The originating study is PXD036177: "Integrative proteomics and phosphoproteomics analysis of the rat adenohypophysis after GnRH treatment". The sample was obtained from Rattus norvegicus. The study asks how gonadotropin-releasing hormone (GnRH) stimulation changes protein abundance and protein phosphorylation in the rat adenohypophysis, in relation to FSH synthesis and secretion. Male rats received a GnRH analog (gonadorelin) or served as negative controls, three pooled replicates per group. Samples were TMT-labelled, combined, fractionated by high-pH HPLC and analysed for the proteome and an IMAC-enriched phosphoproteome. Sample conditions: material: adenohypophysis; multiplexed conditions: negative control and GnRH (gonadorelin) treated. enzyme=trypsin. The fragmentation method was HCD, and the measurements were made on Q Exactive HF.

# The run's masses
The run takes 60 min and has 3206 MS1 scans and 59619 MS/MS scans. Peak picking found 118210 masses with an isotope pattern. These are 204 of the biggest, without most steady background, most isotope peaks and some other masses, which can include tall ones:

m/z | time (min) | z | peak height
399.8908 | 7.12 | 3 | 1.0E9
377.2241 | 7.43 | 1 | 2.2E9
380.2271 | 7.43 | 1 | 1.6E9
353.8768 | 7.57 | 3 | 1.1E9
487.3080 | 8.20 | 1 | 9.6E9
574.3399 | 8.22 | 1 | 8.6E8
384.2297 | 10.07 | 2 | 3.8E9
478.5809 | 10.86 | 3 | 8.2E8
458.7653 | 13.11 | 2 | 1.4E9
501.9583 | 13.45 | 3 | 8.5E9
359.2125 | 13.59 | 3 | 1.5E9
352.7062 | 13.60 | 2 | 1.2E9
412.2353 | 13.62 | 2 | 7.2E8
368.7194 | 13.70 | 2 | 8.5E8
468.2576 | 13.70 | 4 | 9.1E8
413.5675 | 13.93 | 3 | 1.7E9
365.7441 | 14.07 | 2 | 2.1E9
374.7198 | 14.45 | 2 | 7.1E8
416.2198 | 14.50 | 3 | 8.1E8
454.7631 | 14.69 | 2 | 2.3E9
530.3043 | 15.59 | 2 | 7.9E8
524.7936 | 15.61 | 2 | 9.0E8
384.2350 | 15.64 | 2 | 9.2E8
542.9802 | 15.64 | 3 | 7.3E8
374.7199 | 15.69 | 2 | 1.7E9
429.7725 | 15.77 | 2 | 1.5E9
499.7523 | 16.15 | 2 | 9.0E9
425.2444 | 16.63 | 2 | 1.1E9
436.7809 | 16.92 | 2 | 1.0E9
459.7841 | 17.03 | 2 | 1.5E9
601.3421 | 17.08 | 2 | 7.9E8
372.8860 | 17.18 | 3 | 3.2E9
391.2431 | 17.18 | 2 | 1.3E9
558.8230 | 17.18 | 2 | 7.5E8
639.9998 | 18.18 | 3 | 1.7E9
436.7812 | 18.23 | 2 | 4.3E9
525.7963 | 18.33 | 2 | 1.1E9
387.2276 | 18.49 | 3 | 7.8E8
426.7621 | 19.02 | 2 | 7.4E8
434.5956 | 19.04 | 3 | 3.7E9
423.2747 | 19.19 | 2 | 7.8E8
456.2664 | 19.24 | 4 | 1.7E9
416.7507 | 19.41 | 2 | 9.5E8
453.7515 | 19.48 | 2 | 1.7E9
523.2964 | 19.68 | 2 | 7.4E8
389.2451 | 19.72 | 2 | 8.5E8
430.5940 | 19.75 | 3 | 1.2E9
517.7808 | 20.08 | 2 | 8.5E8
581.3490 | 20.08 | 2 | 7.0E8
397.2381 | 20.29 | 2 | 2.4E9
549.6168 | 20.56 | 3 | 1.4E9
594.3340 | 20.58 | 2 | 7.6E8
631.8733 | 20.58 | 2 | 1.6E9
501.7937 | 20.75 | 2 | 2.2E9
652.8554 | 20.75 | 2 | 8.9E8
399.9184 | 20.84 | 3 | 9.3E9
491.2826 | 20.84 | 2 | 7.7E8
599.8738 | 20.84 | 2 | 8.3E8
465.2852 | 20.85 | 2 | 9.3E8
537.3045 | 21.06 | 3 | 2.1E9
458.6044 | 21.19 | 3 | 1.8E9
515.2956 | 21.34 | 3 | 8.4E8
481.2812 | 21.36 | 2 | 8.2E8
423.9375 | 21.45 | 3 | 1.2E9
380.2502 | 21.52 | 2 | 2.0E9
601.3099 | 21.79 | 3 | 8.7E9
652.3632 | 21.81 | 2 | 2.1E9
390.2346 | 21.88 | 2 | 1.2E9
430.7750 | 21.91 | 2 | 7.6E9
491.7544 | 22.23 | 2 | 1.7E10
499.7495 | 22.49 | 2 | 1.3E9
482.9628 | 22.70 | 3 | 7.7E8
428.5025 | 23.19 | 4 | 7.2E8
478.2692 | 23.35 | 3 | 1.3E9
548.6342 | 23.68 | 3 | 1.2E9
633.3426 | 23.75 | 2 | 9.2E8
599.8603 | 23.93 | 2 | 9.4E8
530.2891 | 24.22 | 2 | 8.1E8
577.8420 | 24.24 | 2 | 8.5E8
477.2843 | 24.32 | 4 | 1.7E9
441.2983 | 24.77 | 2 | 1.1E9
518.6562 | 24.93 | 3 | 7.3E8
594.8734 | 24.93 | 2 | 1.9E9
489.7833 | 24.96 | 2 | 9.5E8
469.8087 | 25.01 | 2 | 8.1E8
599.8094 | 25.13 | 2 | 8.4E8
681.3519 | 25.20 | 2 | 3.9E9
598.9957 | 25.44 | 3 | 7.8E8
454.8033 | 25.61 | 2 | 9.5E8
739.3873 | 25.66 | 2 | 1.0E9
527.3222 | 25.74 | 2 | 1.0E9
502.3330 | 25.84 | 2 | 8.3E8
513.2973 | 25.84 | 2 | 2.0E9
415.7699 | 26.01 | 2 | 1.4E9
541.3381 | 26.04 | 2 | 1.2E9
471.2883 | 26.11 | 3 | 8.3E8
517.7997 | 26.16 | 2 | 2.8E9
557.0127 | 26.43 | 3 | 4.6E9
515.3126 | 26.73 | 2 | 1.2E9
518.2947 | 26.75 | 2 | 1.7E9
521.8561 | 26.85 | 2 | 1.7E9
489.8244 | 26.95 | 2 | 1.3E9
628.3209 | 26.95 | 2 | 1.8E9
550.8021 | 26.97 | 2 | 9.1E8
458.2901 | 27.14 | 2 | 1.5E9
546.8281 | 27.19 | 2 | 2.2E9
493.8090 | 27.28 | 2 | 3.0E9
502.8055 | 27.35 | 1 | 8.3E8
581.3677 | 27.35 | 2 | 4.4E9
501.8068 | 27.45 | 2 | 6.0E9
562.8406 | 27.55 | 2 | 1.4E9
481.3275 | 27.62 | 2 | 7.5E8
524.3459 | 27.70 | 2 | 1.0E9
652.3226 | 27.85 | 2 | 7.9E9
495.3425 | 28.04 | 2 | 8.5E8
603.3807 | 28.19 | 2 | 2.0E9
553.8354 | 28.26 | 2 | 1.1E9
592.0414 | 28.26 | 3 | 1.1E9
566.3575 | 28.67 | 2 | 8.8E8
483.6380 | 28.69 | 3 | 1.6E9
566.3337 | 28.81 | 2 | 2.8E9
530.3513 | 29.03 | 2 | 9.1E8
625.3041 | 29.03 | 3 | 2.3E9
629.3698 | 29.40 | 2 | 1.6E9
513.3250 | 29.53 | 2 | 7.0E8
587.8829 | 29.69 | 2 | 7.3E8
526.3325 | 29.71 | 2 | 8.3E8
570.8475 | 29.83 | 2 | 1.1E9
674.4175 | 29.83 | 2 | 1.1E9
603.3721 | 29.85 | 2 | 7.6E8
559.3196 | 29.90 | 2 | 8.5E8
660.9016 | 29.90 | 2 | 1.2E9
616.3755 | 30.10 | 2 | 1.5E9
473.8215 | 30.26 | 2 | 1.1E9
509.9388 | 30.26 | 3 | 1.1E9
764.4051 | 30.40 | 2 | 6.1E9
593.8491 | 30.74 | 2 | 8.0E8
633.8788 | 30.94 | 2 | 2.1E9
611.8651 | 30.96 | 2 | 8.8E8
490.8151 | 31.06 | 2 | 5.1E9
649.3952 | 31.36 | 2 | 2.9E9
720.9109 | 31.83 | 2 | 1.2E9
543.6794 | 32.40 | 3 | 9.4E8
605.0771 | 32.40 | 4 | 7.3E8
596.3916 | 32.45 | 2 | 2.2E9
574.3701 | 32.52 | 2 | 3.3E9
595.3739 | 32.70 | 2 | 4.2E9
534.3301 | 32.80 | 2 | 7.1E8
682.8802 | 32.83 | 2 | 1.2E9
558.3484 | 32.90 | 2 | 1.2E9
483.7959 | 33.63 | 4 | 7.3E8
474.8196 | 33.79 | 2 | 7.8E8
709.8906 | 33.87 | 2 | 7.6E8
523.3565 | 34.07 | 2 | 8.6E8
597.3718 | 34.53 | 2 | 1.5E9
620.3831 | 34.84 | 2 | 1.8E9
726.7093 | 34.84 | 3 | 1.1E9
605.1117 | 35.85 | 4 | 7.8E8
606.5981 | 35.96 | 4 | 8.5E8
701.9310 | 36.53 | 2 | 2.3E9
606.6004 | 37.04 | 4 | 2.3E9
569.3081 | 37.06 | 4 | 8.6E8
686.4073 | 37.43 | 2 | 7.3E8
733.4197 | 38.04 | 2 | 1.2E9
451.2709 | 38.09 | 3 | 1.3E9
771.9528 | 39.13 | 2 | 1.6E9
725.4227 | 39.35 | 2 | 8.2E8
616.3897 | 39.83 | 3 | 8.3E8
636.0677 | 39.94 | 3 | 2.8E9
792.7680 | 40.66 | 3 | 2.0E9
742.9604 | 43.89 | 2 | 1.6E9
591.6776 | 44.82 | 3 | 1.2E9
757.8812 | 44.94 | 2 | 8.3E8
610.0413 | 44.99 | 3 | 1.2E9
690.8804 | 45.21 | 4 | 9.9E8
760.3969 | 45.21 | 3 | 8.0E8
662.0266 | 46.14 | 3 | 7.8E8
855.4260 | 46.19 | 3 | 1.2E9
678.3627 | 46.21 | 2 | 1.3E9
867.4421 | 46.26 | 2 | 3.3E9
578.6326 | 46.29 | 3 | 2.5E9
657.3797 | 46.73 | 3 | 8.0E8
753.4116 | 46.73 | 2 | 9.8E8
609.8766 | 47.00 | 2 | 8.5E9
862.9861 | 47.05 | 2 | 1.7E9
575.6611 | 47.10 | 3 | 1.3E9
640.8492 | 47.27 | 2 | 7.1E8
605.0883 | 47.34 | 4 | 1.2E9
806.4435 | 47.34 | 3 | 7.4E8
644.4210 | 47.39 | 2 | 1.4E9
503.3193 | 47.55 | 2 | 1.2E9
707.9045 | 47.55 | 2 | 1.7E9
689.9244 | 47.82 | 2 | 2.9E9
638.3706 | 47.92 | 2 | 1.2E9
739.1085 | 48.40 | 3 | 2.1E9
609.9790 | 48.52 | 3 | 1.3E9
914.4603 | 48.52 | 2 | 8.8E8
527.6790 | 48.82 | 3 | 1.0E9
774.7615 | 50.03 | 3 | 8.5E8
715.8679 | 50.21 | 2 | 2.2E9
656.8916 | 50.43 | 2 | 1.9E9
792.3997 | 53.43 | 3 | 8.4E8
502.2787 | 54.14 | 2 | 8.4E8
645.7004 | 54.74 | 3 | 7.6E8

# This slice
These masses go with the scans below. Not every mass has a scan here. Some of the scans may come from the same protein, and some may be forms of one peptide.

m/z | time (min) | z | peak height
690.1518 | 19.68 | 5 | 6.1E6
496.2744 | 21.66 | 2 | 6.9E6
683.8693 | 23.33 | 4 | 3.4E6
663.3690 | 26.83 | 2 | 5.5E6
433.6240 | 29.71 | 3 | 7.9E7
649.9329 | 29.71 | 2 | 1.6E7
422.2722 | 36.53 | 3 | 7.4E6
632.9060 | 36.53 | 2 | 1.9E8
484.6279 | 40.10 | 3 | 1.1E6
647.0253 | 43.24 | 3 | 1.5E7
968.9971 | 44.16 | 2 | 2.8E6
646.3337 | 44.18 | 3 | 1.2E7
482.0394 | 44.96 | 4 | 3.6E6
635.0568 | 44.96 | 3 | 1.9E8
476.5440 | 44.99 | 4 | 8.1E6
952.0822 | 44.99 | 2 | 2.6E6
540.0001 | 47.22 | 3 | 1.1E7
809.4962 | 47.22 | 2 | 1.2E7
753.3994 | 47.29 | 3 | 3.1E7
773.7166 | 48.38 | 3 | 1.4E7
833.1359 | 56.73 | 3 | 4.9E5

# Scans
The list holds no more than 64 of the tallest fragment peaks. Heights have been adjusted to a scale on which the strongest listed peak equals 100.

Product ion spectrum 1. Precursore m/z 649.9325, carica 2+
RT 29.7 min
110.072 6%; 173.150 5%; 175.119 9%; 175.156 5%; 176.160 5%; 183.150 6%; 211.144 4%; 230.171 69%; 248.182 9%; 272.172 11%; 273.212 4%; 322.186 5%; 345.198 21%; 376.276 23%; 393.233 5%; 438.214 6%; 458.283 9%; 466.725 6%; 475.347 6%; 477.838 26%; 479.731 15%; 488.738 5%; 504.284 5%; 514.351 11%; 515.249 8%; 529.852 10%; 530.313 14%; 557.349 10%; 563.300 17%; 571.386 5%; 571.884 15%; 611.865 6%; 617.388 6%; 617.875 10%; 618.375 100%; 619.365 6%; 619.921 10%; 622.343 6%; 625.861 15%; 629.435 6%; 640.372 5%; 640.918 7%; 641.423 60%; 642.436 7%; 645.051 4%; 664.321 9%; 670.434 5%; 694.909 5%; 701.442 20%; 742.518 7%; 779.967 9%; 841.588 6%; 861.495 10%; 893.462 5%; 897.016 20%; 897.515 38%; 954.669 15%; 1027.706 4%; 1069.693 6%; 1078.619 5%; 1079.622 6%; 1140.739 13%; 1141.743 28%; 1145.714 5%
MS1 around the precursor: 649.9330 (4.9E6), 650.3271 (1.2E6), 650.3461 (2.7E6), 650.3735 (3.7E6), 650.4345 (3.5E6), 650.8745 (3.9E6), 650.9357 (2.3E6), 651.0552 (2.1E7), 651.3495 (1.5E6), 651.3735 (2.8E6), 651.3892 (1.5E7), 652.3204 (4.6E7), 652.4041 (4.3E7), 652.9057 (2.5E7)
Rank 1: [TMT6plex]-DLVLK[TMT6plex]PR
Reliability: 0.99
Source protein: E3 UFM1-protein ligase 1 (Ufl1, B2GV24)
Assigned peaks: 230.171 = cleaved tag | 641.423 = p-NH3++ | 477.838 = y6++ | 345.198 = b1 | 954.669 = y6 | 514.351 = b5++ | 272.172 = y2 | 557.349 = b3 | 458.283 = b2 | 175.119 = y1 | 642.436 = a4 | 742.518 = y4 | 841.588 = y5 | 629.435 = y3 | 670.434 = b4 | 1027.706 = b5

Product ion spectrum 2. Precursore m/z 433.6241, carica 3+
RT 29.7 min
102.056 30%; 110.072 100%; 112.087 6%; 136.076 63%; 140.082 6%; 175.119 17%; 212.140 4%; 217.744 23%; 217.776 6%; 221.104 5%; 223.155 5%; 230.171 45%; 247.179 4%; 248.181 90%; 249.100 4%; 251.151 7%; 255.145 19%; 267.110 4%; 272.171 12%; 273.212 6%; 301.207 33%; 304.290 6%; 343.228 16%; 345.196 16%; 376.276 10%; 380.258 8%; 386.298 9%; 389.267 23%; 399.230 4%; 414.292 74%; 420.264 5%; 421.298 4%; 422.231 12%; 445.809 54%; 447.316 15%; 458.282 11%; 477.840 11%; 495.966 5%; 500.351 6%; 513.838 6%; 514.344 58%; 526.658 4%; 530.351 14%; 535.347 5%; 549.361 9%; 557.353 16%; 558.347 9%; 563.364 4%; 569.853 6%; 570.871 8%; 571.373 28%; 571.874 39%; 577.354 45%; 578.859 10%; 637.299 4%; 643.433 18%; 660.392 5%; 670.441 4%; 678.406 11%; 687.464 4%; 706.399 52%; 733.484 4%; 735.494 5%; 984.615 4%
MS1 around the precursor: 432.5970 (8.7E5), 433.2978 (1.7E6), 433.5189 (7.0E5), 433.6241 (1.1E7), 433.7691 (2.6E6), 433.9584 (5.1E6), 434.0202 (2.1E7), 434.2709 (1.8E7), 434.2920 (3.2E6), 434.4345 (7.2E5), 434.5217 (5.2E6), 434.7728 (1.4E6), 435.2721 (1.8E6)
Same neutral mass as scan 1, in a different charge state and at about the same time. Recurring here: scan 1's b1, b2, b3, b4, b5++, y1, y2 and y6++.
Rank 1: [TMT6plex]-DLVLK[TMT6plex]PR
Reliability: 0.90
Source protein: E3 UFM1-protein ligase 1 (Ufl1, B2GV24)
Assigned peaks: 514.344 = b5++ | 230.171 = cleaved tag | 255.145 = y2-NH3 | 175.119 = y1 | 345.196 = b1 | 557.353 = b3 | 272.171 = y2 | 477.840 = y6++ | 458.282 = b2 | 112.087 = R-NH3 immonium | 670.441 = b4 | 421.298 = y5++

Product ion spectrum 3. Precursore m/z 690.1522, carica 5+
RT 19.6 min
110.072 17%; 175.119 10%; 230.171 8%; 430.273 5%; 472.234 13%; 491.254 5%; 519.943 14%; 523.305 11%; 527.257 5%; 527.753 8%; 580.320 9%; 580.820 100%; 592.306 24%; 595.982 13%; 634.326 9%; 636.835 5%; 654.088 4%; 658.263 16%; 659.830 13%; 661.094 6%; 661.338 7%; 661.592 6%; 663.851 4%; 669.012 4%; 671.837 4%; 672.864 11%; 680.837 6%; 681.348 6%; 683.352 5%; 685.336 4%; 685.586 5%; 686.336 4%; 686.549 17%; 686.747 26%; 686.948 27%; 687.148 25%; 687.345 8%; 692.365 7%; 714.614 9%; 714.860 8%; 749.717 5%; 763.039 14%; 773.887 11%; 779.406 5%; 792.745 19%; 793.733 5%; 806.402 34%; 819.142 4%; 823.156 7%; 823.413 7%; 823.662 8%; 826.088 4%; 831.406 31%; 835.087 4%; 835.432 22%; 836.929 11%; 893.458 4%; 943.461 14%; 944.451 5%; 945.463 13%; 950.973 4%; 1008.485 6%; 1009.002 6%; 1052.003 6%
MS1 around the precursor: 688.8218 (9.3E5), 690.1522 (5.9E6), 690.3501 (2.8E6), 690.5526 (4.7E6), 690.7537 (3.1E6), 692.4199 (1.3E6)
Rank 1: [TMT6plex]-K[TMT6plex]SGQGEDPSSDDLDK[TMT6plex]EQHDVTNTTR
Reliability: 0.99
Source protein: E3 UFM1-protein ligase 1 (Ufl1, B2GV24)
Assigned peaks: 580.820 = b7++ | 806.402 = y7 | 831.406 = b12++ | 686.948 = p-NH3^5 iso1 | 686.747 = p-NH3^5 | 687.148 = p-NH3^5 iso2 | 592.306 = y5 | 835.432 = b17+++ | 792.745 = b16+++ | 686.549 = p-H2O^5 | 110.072 = H immonium | 519.943 = y11+++ | 943.461 = y8 | 763.039 = y18+++ | 472.234 = y8++ | 945.463 = b14++ | 595.982 = y13+++ | 773.887 = b11++ | 836.929 = y12++ | 672.864 = b9++ | 523.305 = b6++ | 175.119 = y1 | 634.326 = y14+++ | 230.171 = cleaved tag | 687.345 = p-NH3^5 iso3 | 527.753 = y9-NH3++ | 1008.485 = y15++ | 1052.003 = y16++ | 491.254 = y4 | 527.257 = y9-H2O++ | 779.406 = y11++ | 430.273 = b4++ | 950.973 = y14++ | 663.851 = b9-H2O++ | 893.458 = y13++

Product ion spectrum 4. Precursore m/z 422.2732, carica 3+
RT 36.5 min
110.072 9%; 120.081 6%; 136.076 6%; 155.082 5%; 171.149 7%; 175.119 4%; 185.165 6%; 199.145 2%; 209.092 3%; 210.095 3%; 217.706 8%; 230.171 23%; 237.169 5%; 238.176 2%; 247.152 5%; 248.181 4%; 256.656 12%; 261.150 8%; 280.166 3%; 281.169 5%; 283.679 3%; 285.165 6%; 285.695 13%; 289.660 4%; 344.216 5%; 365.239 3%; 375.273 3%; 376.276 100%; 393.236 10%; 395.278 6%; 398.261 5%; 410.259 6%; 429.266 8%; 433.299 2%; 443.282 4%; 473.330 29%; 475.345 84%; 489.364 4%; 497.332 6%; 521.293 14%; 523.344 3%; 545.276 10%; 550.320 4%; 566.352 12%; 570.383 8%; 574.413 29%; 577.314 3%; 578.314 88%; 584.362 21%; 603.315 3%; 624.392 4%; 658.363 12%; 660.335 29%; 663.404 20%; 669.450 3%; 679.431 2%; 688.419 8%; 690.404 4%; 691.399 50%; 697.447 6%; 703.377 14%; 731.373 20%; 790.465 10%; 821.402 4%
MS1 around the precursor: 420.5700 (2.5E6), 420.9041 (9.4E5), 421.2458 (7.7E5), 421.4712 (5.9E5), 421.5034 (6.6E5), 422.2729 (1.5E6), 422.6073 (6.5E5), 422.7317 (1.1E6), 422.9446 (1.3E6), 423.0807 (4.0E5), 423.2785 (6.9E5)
Rank 1: [TMT6plex]-YQGLVVK[TMT6plex]
Reliability: 0.99
Source protein: E3 UFM1-protein ligase 1 (Ufl1, B2GV24)
Assigned peaks: 376.276 = y1 | 578.314 = b3 | 475.345 = y2 | 691.399 = b4 | 574.413 = y3 | 230.171 = cleaved tag | 663.404 = a4 | 521.293 = b2 | 393.236 = b1 | 790.465 = b5 | 171.149 = internal VV-CO | 136.076 = Y immonium | 550.320 = a3 | 365.239 = a1 | 238.176 = y2++ | 199.145 = internal VV

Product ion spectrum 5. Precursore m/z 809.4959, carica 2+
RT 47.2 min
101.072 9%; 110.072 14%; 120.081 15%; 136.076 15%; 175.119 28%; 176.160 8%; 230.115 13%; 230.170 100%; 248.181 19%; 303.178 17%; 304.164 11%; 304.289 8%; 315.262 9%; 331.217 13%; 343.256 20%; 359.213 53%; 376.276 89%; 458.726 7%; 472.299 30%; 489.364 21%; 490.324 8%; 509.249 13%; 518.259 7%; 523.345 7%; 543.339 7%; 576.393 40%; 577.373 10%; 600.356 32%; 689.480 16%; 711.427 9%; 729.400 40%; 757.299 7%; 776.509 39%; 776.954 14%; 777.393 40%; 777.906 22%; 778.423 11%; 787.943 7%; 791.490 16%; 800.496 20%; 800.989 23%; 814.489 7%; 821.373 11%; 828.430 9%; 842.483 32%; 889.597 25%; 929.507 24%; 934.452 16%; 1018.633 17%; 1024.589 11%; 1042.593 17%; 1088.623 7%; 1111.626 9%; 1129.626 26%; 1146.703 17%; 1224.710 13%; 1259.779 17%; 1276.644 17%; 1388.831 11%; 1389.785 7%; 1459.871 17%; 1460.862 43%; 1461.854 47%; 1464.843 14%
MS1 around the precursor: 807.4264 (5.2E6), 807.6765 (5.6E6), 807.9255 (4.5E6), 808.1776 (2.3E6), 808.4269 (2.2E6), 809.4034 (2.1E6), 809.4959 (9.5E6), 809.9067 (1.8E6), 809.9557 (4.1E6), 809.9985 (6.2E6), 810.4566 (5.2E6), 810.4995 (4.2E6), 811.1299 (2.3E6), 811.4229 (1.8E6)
Rank 1: [TMT6plex]-ELQELSLSIK[TMT6plex]
Reliability: 0.99
Source protein: E3 UFM1-protein ligase 1 (Ufl1, B2GV24)
Assigned peaks: 230.170 = cleaved tag | 376.276 = y1 | 359.213 = b1 | 576.393 = y3 | 729.400 = b4 | 776.509 = y5 | 842.483 = b5 | 600.356 = b3 | 472.299 = b2 | 1129.626 = b8 | 889.597 = y6 | 929.507 = b6 | 800.989 = p-NH3++ | 489.364 = y2 | 800.496 = p-H2O++ | 1018.633 = y7 | 1259.779 = y9 | 1146.703 = y8 | 1042.593 = b7 | 689.480 = y4 | 1224.710 = b9-H2O | 331.217 = a1 | 1024.589 = b7-H2O | 1111.626 = b8-H2O | 101.072 = Q immonium | 814.489 = a5

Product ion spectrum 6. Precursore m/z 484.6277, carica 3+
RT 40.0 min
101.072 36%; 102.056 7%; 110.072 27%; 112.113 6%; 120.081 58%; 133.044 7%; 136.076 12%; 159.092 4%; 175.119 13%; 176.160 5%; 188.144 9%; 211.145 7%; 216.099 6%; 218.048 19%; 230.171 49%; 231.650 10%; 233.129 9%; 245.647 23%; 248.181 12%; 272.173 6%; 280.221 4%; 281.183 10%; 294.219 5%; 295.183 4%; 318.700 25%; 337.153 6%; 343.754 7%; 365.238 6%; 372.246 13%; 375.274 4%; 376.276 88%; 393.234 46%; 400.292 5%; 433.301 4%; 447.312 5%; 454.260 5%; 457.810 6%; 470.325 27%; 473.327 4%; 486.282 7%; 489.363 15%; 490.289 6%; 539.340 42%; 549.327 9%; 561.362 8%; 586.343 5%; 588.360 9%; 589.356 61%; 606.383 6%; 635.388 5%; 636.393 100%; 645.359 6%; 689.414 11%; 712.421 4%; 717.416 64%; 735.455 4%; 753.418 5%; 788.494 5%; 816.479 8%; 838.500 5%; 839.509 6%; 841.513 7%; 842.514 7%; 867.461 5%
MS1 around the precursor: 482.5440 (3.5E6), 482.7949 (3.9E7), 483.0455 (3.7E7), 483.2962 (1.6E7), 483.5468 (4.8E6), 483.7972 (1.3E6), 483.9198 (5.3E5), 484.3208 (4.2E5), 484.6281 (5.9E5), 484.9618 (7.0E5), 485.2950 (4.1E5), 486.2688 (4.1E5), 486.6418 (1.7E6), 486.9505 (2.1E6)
Rank 1: [TMT6plex]-YPVQVPYK[TMT6plex]
Reliability: 0.99
Source protein: General transcription factor II-I repeat domain-containing protein 1 (Gtf2ird1, A0A0G2K5X2)
Assigned peaks: 636.393 = y3 | 376.276 = y1 | 717.416 = b4 | 589.356 = b3 | 230.171 = cleaved tag | 393.234 = b1 | 539.340 = y2 | 101.072 = Q immonium | 318.700 = y3++ | 136.076 = Y immonium | 689.414 = a4 | 561.362 = a3 | 816.479 = b5 | 365.238 = a1 | 490.289 = b2 | 735.455 = y4

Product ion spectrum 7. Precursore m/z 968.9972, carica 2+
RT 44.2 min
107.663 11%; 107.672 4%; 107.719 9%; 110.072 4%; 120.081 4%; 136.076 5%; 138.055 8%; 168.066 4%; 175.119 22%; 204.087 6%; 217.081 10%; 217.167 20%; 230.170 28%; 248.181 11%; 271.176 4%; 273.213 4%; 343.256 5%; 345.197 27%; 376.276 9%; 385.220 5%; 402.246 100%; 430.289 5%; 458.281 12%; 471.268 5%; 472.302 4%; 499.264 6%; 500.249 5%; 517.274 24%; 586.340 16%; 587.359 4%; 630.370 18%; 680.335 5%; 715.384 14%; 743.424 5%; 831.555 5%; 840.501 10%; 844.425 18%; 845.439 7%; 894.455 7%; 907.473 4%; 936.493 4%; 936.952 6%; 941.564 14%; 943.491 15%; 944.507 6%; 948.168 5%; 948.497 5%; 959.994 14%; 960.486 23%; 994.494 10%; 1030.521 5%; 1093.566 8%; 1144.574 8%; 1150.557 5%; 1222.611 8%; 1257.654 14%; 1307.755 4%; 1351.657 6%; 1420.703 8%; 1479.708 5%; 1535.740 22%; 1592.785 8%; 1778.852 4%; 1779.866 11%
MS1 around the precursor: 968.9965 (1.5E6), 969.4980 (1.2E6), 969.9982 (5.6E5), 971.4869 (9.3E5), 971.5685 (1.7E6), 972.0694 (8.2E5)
Rank 1: [TMT6plex]-DLQEEVSNLYN[Deamidated]NIR
Reliability: 0.99
Source protein: E3 UFM1-protein ligase 1 (Ufl1, B2GV24)
Assigned peaks: 402.246 = y3 | 230.170 = cleaved tag | 345.197 = b1 | 517.274 = y4 | 960.486 = p-NH3++ | 1535.740 = b11 | 175.119 = y1 | 844.425 = b5 | 586.340 = b3 | 943.491 = b6 | 1257.654 = b9 | 959.994 = p-H2O++ | 715.384 = b4 | 458.281 = b2 | 994.494 = y8 | 1592.785 = y13 | 1222.611 = y10 | 1420.703 = b10 | 1144.574 = b8 | 1093.566 = y9 | 499.264 = y4-H2O | 1351.657 = y11 | 500.249 = y4-NH3 | 136.076 = Y immonium | 385.220 = y3-NH3 | 680.335 = y5 | 1479.708 = y12 | 430.289 = a2 | 1030.521 = b7 | 271.176 = y2-NH3 | 907.473 = y7

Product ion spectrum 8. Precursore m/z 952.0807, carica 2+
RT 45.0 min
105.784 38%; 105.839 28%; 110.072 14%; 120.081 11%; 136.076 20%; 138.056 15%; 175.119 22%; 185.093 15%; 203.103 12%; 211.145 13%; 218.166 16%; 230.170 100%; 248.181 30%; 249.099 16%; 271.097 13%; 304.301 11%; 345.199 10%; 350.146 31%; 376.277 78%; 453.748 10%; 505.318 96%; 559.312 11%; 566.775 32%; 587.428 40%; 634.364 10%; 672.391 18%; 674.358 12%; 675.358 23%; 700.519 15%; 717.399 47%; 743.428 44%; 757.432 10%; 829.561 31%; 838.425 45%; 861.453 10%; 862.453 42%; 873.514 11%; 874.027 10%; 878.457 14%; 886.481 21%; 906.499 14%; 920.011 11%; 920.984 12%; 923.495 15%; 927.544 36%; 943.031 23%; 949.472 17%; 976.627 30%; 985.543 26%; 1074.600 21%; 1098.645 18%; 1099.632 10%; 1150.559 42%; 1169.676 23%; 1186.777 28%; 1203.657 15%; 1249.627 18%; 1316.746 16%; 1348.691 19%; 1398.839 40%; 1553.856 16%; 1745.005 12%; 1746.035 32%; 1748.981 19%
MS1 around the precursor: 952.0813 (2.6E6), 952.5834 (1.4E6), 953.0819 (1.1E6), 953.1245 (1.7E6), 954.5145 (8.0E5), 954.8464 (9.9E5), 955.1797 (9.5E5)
Rank 1: [TMT6plex]-K[TMT6plex]IEFPLPDEK[TMT6plex]
Reliability: 0.99
Source protein: 26S proteasome regulatory subunit 4 (Psmc1, P62193)
Assigned peaks: 230.170 = cleaved tag | 505.318 = y2 | 376.277 = y1 | 717.399 = y4 | 587.428 = b1 | 1398.839 = b8 | 927.544 = y6 | 829.561 = b3 | 976.627 = b4 | 1186.777 = b6 | 1074.600 = y7 | 1316.746 = y9 | 700.519 = b2 | 1203.657 = y8 | 120.081 = F immonium

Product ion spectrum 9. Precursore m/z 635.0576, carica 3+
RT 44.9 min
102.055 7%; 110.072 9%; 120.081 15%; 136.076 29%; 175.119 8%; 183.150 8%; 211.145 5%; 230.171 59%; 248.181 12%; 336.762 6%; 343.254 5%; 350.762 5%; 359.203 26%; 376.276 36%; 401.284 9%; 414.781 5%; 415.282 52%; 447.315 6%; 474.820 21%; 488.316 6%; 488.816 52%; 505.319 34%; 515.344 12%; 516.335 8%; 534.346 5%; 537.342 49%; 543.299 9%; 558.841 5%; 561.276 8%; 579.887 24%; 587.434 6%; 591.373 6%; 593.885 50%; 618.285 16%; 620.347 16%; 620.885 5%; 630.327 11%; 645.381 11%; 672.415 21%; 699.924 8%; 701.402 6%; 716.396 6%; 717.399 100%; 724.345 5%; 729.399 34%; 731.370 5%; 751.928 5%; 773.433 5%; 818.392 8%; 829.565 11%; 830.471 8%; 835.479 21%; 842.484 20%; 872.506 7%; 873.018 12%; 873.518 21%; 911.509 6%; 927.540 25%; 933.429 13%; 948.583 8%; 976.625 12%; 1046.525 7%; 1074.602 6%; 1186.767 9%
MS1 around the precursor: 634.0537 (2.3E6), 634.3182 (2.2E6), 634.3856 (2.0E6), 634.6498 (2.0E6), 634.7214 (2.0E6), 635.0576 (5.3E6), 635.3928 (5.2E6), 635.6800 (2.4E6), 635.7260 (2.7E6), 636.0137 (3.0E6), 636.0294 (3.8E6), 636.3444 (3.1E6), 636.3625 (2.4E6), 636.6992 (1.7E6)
The same neutral mass as scan 8, in a different charge state and at about the same time. Shared peaks include that scan's b3, b4, b6, y1, y2, y4, y6 and y7.
Rank 1: [TMT6plex]-K[TMT6plex]IEFPLPDEK[TMT6plex]
Reliability: 0.99
Source protein: 26S proteasome regulatory subunit 4 (Psmc1, P62193)
Assigned peaks: 717.399 = y4 | 230.171 = cleaved tag | 415.282 = b3++ | 488.816 = b4++ | 593.885 = b6++ | 537.342 = b5++ | 376.276 = y1 | 505.319 = y2 | 359.203 = y4++ | 927.540 = y6 | 620.347 = y3 | 120.081 = F immonium | 976.625 = b4 | 829.565 = b3 | 1186.767 = b6 | 699.924 = b8++ | 183.150 = internal PL-CO | 102.055 = E immonium | 1074.602 = y7 | 587.434 = b1 | 350.762 = b2++ | 211.145 = internal PL

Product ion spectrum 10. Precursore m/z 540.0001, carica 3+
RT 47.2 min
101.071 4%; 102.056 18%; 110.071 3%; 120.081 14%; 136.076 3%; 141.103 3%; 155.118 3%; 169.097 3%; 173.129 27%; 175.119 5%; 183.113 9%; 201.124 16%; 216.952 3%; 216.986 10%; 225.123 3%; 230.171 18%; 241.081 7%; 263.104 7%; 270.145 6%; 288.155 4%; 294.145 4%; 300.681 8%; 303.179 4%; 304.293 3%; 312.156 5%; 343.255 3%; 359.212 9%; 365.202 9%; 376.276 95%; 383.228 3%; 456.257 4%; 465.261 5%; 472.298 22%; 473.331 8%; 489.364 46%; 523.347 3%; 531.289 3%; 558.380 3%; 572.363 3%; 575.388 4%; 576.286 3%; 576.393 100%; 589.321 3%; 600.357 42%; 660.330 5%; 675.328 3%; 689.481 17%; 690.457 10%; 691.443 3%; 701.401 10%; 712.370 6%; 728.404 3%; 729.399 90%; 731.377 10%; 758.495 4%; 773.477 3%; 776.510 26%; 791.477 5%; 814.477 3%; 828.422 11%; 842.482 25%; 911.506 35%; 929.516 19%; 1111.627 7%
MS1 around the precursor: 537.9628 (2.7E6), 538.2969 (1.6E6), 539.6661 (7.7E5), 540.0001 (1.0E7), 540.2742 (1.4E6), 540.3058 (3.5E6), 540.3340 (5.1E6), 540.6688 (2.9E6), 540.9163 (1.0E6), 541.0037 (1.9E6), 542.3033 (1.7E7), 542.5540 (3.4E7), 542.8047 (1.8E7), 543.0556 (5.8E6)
Same neutral mass as scan 5, at another charge and at about the same time. The peaks in common include scan 5's b4, b5, b6, y1, y2, y3, y4 and y5.
Rank 1: [TMT6plex]-ELQELSLSIK[TMT6plex]
Reliability: 0.99
Source protein: E3 UFM1-protein ligase 1 (Ufl1, B2GV24)
Assigned peaks: 576.393 = y3 | 376.276 = y1 | 729.399 = b4 | 489.364 = y2 | 600.357 = b3 | 911.506 = b6-H2O | 173.129 = internal LS-CO | 776.510 = y5 | 842.482 = b5 | 472.298 = b2 | 929.516 = b6 | 230.171 = cleaved tag | 102.056 = E immonium | 689.481 = y4 | 201.124 = internal LS | 701.401 = a4 | 359.212 = b1 | 183.113 = internal LS-H2O | 1111.627 = b8-H2O | 270.145 = internal SLS-H2O | 712.370 = b4-NH3 | 101.071 = Q immonium | 758.495 = y5-H2O | 288.155 = internal SLS | 558.380 = y3-H2O | 572.363 = a3

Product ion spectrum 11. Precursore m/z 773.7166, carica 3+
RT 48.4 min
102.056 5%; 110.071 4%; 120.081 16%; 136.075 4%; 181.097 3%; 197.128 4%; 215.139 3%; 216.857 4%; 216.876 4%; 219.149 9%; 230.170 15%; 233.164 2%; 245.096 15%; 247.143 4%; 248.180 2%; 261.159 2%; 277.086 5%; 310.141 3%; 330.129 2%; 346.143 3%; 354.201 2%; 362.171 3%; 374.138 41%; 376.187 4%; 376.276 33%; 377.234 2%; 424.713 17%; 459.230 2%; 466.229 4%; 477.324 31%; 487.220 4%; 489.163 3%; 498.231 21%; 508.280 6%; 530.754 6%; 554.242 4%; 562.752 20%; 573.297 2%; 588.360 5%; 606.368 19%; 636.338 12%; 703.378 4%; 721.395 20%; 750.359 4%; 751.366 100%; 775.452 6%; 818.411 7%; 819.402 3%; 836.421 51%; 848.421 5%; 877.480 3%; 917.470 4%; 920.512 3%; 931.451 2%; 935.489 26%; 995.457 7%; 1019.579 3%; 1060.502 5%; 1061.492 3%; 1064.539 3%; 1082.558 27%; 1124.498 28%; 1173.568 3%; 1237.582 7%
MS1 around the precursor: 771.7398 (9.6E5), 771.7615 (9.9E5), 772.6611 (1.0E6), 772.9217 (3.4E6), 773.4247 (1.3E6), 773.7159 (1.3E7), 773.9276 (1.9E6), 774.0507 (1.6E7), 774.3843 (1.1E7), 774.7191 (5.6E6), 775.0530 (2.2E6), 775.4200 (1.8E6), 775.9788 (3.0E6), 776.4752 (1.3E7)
Rank 1: [TMT6plex]-FMQDPM[Oxidation]EIFVDDETK[TMT6plex]
Reliability: 0.99
Source protein: Spliceosome RNA helicase Ddx39b (Ddx39b, Q63413)
Assigned peaks: 751.366 = b4 | 836.421 = y5 | 374.138 = internal PM[Oxidation]E | 376.276 = y1 | 477.324 = y2 | 1124.498 = b7 | 1082.558 = y7 | 935.489 = y6 | 721.395 = y4 | 606.368 = y3 | 120.081 = F immonium | 245.096 = internal PM[Oxidation] | 230.170 = cleaved tag | 636.338 = b3 | 219.149 = internal FV-CO | 1237.582 = b8 | 818.411 = y5-H2O | 995.457 = b6 | 508.280 = b2 | 277.086 = internal M[Oxidation]E | 1060.502 = b7-CH4SO | 848.421 = b5 | 102.056 = E immonium | 588.360 = y3-H2O | 247.143 = internal FV | 703.378 = y4-H2O | 487.220 = internal PM[Oxidation]EI | 489.163 = internal DPM[Oxidation]E | 1064.539 = y7-H2O | 819.402 = y5-NH3 | 362.171 = internal FVD | 233.164 = internal IF-CO | 330.129 = internal VDD | 261.159 = internal IF | 931.451 = b6-CH4SO

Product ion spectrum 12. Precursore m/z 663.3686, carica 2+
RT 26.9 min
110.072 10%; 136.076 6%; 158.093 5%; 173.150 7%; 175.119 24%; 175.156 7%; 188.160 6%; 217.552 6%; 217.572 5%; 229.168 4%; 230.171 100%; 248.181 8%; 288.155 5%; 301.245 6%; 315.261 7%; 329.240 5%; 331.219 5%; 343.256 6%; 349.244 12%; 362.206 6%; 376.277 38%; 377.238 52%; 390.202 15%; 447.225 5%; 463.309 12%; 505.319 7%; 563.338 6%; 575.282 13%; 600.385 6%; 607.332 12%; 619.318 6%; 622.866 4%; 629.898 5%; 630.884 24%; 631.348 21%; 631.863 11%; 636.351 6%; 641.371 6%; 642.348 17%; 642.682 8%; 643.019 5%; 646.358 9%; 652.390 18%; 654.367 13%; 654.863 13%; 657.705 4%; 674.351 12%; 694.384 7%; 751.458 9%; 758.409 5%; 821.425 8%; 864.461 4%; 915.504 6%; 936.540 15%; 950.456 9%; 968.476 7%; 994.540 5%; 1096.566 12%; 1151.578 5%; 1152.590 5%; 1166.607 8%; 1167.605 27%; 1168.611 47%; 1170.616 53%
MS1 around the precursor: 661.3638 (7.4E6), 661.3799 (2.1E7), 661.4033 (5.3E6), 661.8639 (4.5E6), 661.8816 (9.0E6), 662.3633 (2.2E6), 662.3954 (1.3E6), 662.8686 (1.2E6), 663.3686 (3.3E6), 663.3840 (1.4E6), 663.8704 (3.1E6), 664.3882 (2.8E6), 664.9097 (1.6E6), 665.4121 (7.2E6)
Rank 1: [TMT6plex]-C[Carbamidomethyl]GQVFEK[TMT6plex]
Reliability: 0.99
Source protein: Large ribosomal subunit protein eL20 (Rpl18a, P62718)
Assigned peaks: 230.171 = cleaved tag | 376.277 = y1 | 652.390 = y3 | 936.540 = y6 | 390.202 = b1 | 654.863 = p-NH3++ | 575.282 = b3 | 654.367 = p-H2O++ | 674.351 = b4 | 950.456 = b6 | 751.458 = y4 | 646.358 = a4 | 821.425 = b5 | 505.319 = y2 | 362.206 = a1 | 447.225 = b2

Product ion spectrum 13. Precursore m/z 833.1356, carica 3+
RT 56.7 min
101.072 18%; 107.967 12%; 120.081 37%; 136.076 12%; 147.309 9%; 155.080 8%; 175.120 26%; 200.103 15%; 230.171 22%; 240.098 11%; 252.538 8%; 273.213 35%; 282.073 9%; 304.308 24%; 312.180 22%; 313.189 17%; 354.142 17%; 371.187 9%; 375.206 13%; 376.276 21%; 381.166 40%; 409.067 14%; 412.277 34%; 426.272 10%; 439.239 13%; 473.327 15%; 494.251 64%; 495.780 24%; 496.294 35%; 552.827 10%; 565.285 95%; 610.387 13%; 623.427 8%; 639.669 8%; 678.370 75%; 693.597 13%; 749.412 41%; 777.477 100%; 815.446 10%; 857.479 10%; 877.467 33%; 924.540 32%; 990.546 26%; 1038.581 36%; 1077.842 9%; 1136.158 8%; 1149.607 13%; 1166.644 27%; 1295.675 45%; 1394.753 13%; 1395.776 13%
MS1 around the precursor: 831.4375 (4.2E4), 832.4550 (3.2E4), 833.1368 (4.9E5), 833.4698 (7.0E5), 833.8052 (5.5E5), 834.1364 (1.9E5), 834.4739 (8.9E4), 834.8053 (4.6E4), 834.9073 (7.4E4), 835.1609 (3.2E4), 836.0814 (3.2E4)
Rank 1: [TMT6plex]-C[Trioxidation]IALAQLLVEQNFPAIAIHR
Reliability: 0.90
Source protein: Spliceosome RNA helicase Ddx39b (Ddx39b, Q63413)
Assigned peaks: 777.477 = y7 | 565.285 = b3 | 678.370 = b4 | 494.251 = b2 | 1295.675 = y11 | 749.412 = b5 | 381.166 = b1 | 120.081 = F immonium | 1038.581 = y9 | 496.294 = y4 | 877.467 = b6 | 924.540 = y8 | 1166.644 = y10 | 990.546 = b7 | 175.120 = y1 | 230.171 = cleaved tag | 312.180 = y2 | 101.072 = Q immonium | 313.189 = internal LAQ | 200.103 = internal AQ | 1394.753 = y12 | 1149.607 = y10-NH3 | 426.272 = internal LAQL

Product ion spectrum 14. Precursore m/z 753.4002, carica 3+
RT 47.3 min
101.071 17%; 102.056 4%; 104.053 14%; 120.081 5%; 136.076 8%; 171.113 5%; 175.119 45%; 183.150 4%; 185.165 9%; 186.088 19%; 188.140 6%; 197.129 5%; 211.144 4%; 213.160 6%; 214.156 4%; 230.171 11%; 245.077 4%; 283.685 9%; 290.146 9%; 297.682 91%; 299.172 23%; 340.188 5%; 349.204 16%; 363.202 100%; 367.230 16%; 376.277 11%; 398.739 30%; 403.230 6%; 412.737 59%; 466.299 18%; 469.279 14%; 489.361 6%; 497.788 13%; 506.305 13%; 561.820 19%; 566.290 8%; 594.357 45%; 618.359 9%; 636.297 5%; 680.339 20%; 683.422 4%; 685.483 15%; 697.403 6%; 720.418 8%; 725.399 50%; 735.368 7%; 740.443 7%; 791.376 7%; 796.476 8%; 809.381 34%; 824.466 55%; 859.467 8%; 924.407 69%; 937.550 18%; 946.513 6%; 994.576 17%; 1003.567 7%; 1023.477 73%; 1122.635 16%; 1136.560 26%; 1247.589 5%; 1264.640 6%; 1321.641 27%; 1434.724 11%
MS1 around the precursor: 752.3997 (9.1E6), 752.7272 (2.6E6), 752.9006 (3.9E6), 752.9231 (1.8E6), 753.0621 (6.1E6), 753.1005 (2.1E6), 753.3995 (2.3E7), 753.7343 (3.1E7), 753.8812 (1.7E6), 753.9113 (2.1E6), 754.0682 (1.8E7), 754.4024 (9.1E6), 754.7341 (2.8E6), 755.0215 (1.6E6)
Rank 1: [TMT6plex]-HVQMVLGQLVDENYLDR
Reliability: 0.99
Source protein: E3 UFM1-protein ligase 1 (Ufl1, B2GV24)
Assigned peaks: 363.202 = b4++ | 297.682 = b3++ | 1023.477 = y8 | 924.407 = y7 | 412.737 = b5++ | 824.466 = b5 | 725.399 = b4 | 175.119 = y1 | 594.357 = b3 | 809.381 = y6 | 1321.641 = y11 | 1136.560 = y9 | 299.172 = internal LGQ | 680.339 = y5 | 561.820 = b8++ | 186.088 = internal GQ | 466.299 = b2 | 937.550 = b6 | 101.071 = Q immonium | 994.576 = b7 | 367.230 = b1 | 1122.635 = b8 | 469.279 = b6++ | 104.053 = M immonium | 497.788 = b7++ | 1434.724 = y12 | 230.171 = cleaved tag | 618.359 = b9++ | 185.165 = internal VL-CO | 290.146 = y2 | 796.476 = a5 | 136.076 = Y immonium | 566.290 = y4 | 791.376 = y6-H2O | 403.230 = y3 | 697.403 = a4 | 213.160 = internal VL | 171.113 = internal LG | 1247.589 = y10-NH3 | 102.056 = E immonium | 245.077 = internal DE

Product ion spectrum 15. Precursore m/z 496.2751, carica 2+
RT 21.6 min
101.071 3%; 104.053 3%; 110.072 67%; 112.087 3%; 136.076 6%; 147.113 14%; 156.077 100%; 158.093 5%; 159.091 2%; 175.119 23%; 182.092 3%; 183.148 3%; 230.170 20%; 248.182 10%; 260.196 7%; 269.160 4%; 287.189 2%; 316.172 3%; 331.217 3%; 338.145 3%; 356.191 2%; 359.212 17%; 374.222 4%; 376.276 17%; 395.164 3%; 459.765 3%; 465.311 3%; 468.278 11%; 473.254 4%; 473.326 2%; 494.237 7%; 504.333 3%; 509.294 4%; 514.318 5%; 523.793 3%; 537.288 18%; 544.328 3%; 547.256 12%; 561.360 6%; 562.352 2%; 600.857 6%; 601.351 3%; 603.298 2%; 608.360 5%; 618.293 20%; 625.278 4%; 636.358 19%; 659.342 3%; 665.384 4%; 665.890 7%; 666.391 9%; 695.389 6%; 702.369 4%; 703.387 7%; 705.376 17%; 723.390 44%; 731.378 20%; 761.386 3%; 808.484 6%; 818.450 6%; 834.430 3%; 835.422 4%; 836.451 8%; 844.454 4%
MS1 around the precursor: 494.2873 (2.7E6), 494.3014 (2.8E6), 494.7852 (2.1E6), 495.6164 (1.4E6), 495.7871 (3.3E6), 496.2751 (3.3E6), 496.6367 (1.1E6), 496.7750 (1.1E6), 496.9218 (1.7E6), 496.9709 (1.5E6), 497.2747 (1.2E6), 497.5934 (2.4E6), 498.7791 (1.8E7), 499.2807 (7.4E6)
Rank 1: [TMT6plex]-GSYVSIH
Reliability: 0.90
Lower-ranked matches: [TMT6plex]-GSYVSLH (confidence 0.05)
Leucine and isoleucine cannot be told apart here.
Source protein: Spliceosome RNA helicase Ddx39b (Ddx39b, Q63413) (or a close relative)
Assigned peaks (first sequence): 156.077 = y1 | 110.072 = H immonium | 723.390 = b5 | 230.170 = cleaved tag | 636.358 = b4 | 537.288 = b3 | 705.376 = b5-H2O | 818.450 = b6-H2O | 695.389 = a5 | 136.076 = Y immonium | 608.360 = a4 | 269.160 = y2 | 509.294 = a3 | 374.222 = b2 | 287.189 = b1 | 356.191 = y3

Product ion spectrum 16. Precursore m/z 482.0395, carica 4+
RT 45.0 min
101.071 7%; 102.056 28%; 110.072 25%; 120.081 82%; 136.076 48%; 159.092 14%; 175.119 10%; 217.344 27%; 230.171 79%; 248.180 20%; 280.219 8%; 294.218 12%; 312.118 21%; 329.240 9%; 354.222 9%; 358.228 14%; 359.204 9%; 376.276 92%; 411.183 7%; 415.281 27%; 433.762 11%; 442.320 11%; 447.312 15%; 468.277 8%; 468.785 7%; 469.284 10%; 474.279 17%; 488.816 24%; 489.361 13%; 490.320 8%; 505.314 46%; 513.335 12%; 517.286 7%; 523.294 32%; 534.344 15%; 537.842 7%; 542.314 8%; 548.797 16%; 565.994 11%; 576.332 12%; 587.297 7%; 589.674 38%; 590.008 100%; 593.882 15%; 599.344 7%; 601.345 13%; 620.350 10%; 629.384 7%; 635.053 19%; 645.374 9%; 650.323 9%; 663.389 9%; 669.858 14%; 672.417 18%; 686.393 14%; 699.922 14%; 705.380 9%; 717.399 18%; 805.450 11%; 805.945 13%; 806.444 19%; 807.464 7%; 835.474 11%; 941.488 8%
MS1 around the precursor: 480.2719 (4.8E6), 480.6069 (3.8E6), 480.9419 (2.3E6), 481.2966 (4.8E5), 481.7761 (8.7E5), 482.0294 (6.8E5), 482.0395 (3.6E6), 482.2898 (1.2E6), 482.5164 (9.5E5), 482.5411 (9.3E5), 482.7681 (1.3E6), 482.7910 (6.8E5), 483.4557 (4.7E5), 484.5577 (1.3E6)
Rank 1: unassigned

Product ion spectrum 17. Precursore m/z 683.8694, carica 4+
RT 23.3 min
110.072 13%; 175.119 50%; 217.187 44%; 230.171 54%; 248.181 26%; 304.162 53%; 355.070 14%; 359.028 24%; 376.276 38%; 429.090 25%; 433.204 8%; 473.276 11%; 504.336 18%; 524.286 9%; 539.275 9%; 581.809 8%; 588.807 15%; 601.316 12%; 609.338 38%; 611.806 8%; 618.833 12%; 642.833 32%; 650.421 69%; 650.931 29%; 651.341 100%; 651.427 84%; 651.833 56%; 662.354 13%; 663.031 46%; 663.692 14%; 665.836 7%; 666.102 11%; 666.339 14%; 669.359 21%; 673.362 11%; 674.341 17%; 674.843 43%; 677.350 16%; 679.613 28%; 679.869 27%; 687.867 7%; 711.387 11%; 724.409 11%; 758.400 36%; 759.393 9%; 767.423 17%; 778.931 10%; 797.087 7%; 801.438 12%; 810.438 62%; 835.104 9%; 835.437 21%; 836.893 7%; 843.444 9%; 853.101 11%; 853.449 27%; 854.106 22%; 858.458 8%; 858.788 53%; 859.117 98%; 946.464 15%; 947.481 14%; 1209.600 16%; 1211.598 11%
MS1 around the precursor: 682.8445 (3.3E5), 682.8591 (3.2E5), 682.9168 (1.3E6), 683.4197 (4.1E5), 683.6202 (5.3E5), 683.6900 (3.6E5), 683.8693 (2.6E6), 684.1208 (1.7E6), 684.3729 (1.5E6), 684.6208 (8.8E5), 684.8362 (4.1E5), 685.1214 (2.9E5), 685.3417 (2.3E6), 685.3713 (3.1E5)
Rank 1: [TMT6plex]-NQEQMK[TMT6plex]PLEEK[TMT6plex]QEEER
Reliability: 0.99
Source protein: 26S proteasome regulatory subunit 4 (Psmc1, P62193)
Assigned peaks: 810.438 = b14+++ | 230.171 = cleaved tag | 304.162 = y2 | 175.119 = y1 | 609.338 = b6++ | 758.400 = y10++ | 679.613 = p-NH3++++ | 679.869 = p-NH3++++ iso1 | 853.449 = b15+++ | 767.423 = b13+++ | 588.807 = y7++ | 601.316 = b3 | 711.387 = y13+++ | 724.409 = b12+++ | 778.931 = b9++ | 843.444 = b10++ | 524.286 = y6++ | 433.204 = y3 | 797.087 = y15+++

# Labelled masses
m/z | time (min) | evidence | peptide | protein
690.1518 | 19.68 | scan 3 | [TMT6plex]-K[TMT6plex]SGQGEDPSSDDLDK[TMT6plex]EQHDVTNTTR | Ufl1
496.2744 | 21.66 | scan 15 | [TMT6plex]-GSYVSIH | Ddx39b (or a close relative)
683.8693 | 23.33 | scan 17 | [TMT6plex]-NQEQMK[TMT6plex]PLEEK[TMT6plex]QEEER | Psmc1
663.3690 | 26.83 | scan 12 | [TMT6plex]-C[Carbamidomethyl]GQVFEK[TMT6plex] | Rpl18a
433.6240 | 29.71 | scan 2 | [TMT6plex]-DLVLK[TMT6plex]PR | Ufl1
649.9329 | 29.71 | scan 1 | [TMT6plex]-DLVLK[TMT6plex]PR | Ufl1
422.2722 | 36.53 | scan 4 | [TMT6plex]-YQGLVVK[TMT6plex] | Ufl1
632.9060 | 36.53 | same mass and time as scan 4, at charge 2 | [TMT6plex]-YQGLVVK[TMT6plex] | Ufl1
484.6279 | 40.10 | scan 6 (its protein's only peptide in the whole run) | [TMT6plex]-YPVQVPYK[TMT6plex] | Gtf2ird1 (rests on one peptide)
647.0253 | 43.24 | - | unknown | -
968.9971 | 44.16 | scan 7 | [TMT6plex]-DLQEEVSNLYN[Deamidated]NIR | Ufl1
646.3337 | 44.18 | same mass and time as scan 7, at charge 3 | [TMT6plex]-DLQEEVSNLYN[Deamidated]NIR | Ufl1
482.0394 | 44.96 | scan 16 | unknown | -
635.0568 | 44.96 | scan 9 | [TMT6plex]-K[TMT6plex]IEFPLPDEK[TMT6plex] | Psmc1
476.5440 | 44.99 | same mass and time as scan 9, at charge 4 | [TMT6plex]-K[TMT6plex]IEFPLPDEK[TMT6plex] | Psmc1
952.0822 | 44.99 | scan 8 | [TMT6plex]-K[TMT6plex]IEFPLPDEK[TMT6plex] | Psmc1
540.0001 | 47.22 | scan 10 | [TMT6plex]-ELQELSLSIK[TMT6plex] | Ufl1
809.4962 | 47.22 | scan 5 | [TMT6plex]-ELQELSLSIK[TMT6plex] | Ufl1
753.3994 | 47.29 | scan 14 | [TMT6plex]-HVQMVLGQLVDENYLDR | Ufl1
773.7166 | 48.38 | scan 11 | [TMT6plex]-FMQDPM[Oxidation]EIFVDDETK[TMT6plex] | Ddx39b
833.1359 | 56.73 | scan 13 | [TMT6plex]-C[Trioxidation]IALAQLLVEQNFPAIAIHR | Ddx39b

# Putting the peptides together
- Scans 1, 2, 3, 4, 5, 7, 10 and 14: 6 peptides of E3 UFM1-protein ligase 1 (Ufl1, B2GV24). These scans cover residues 106-122, 538-551, 730-736, 744-768 and 770-786 of its 793 residues.
- Scans 8, 9 and 17: 2 peptides of 26S proteasome regulatory subunit 4 (Psmc1, P62193). These scans cover residues 81-96 and 350-359 of its 440 residues.
- Scans 11, 13 and 15: 3 peptides of Spliceosome RNA helicase Ddx39b (Ddx39b, Q63413). These scans cover residues 37-43, 242-256 and 300-319 of its 428 residues. 1 of the peptides could also come from a close relative.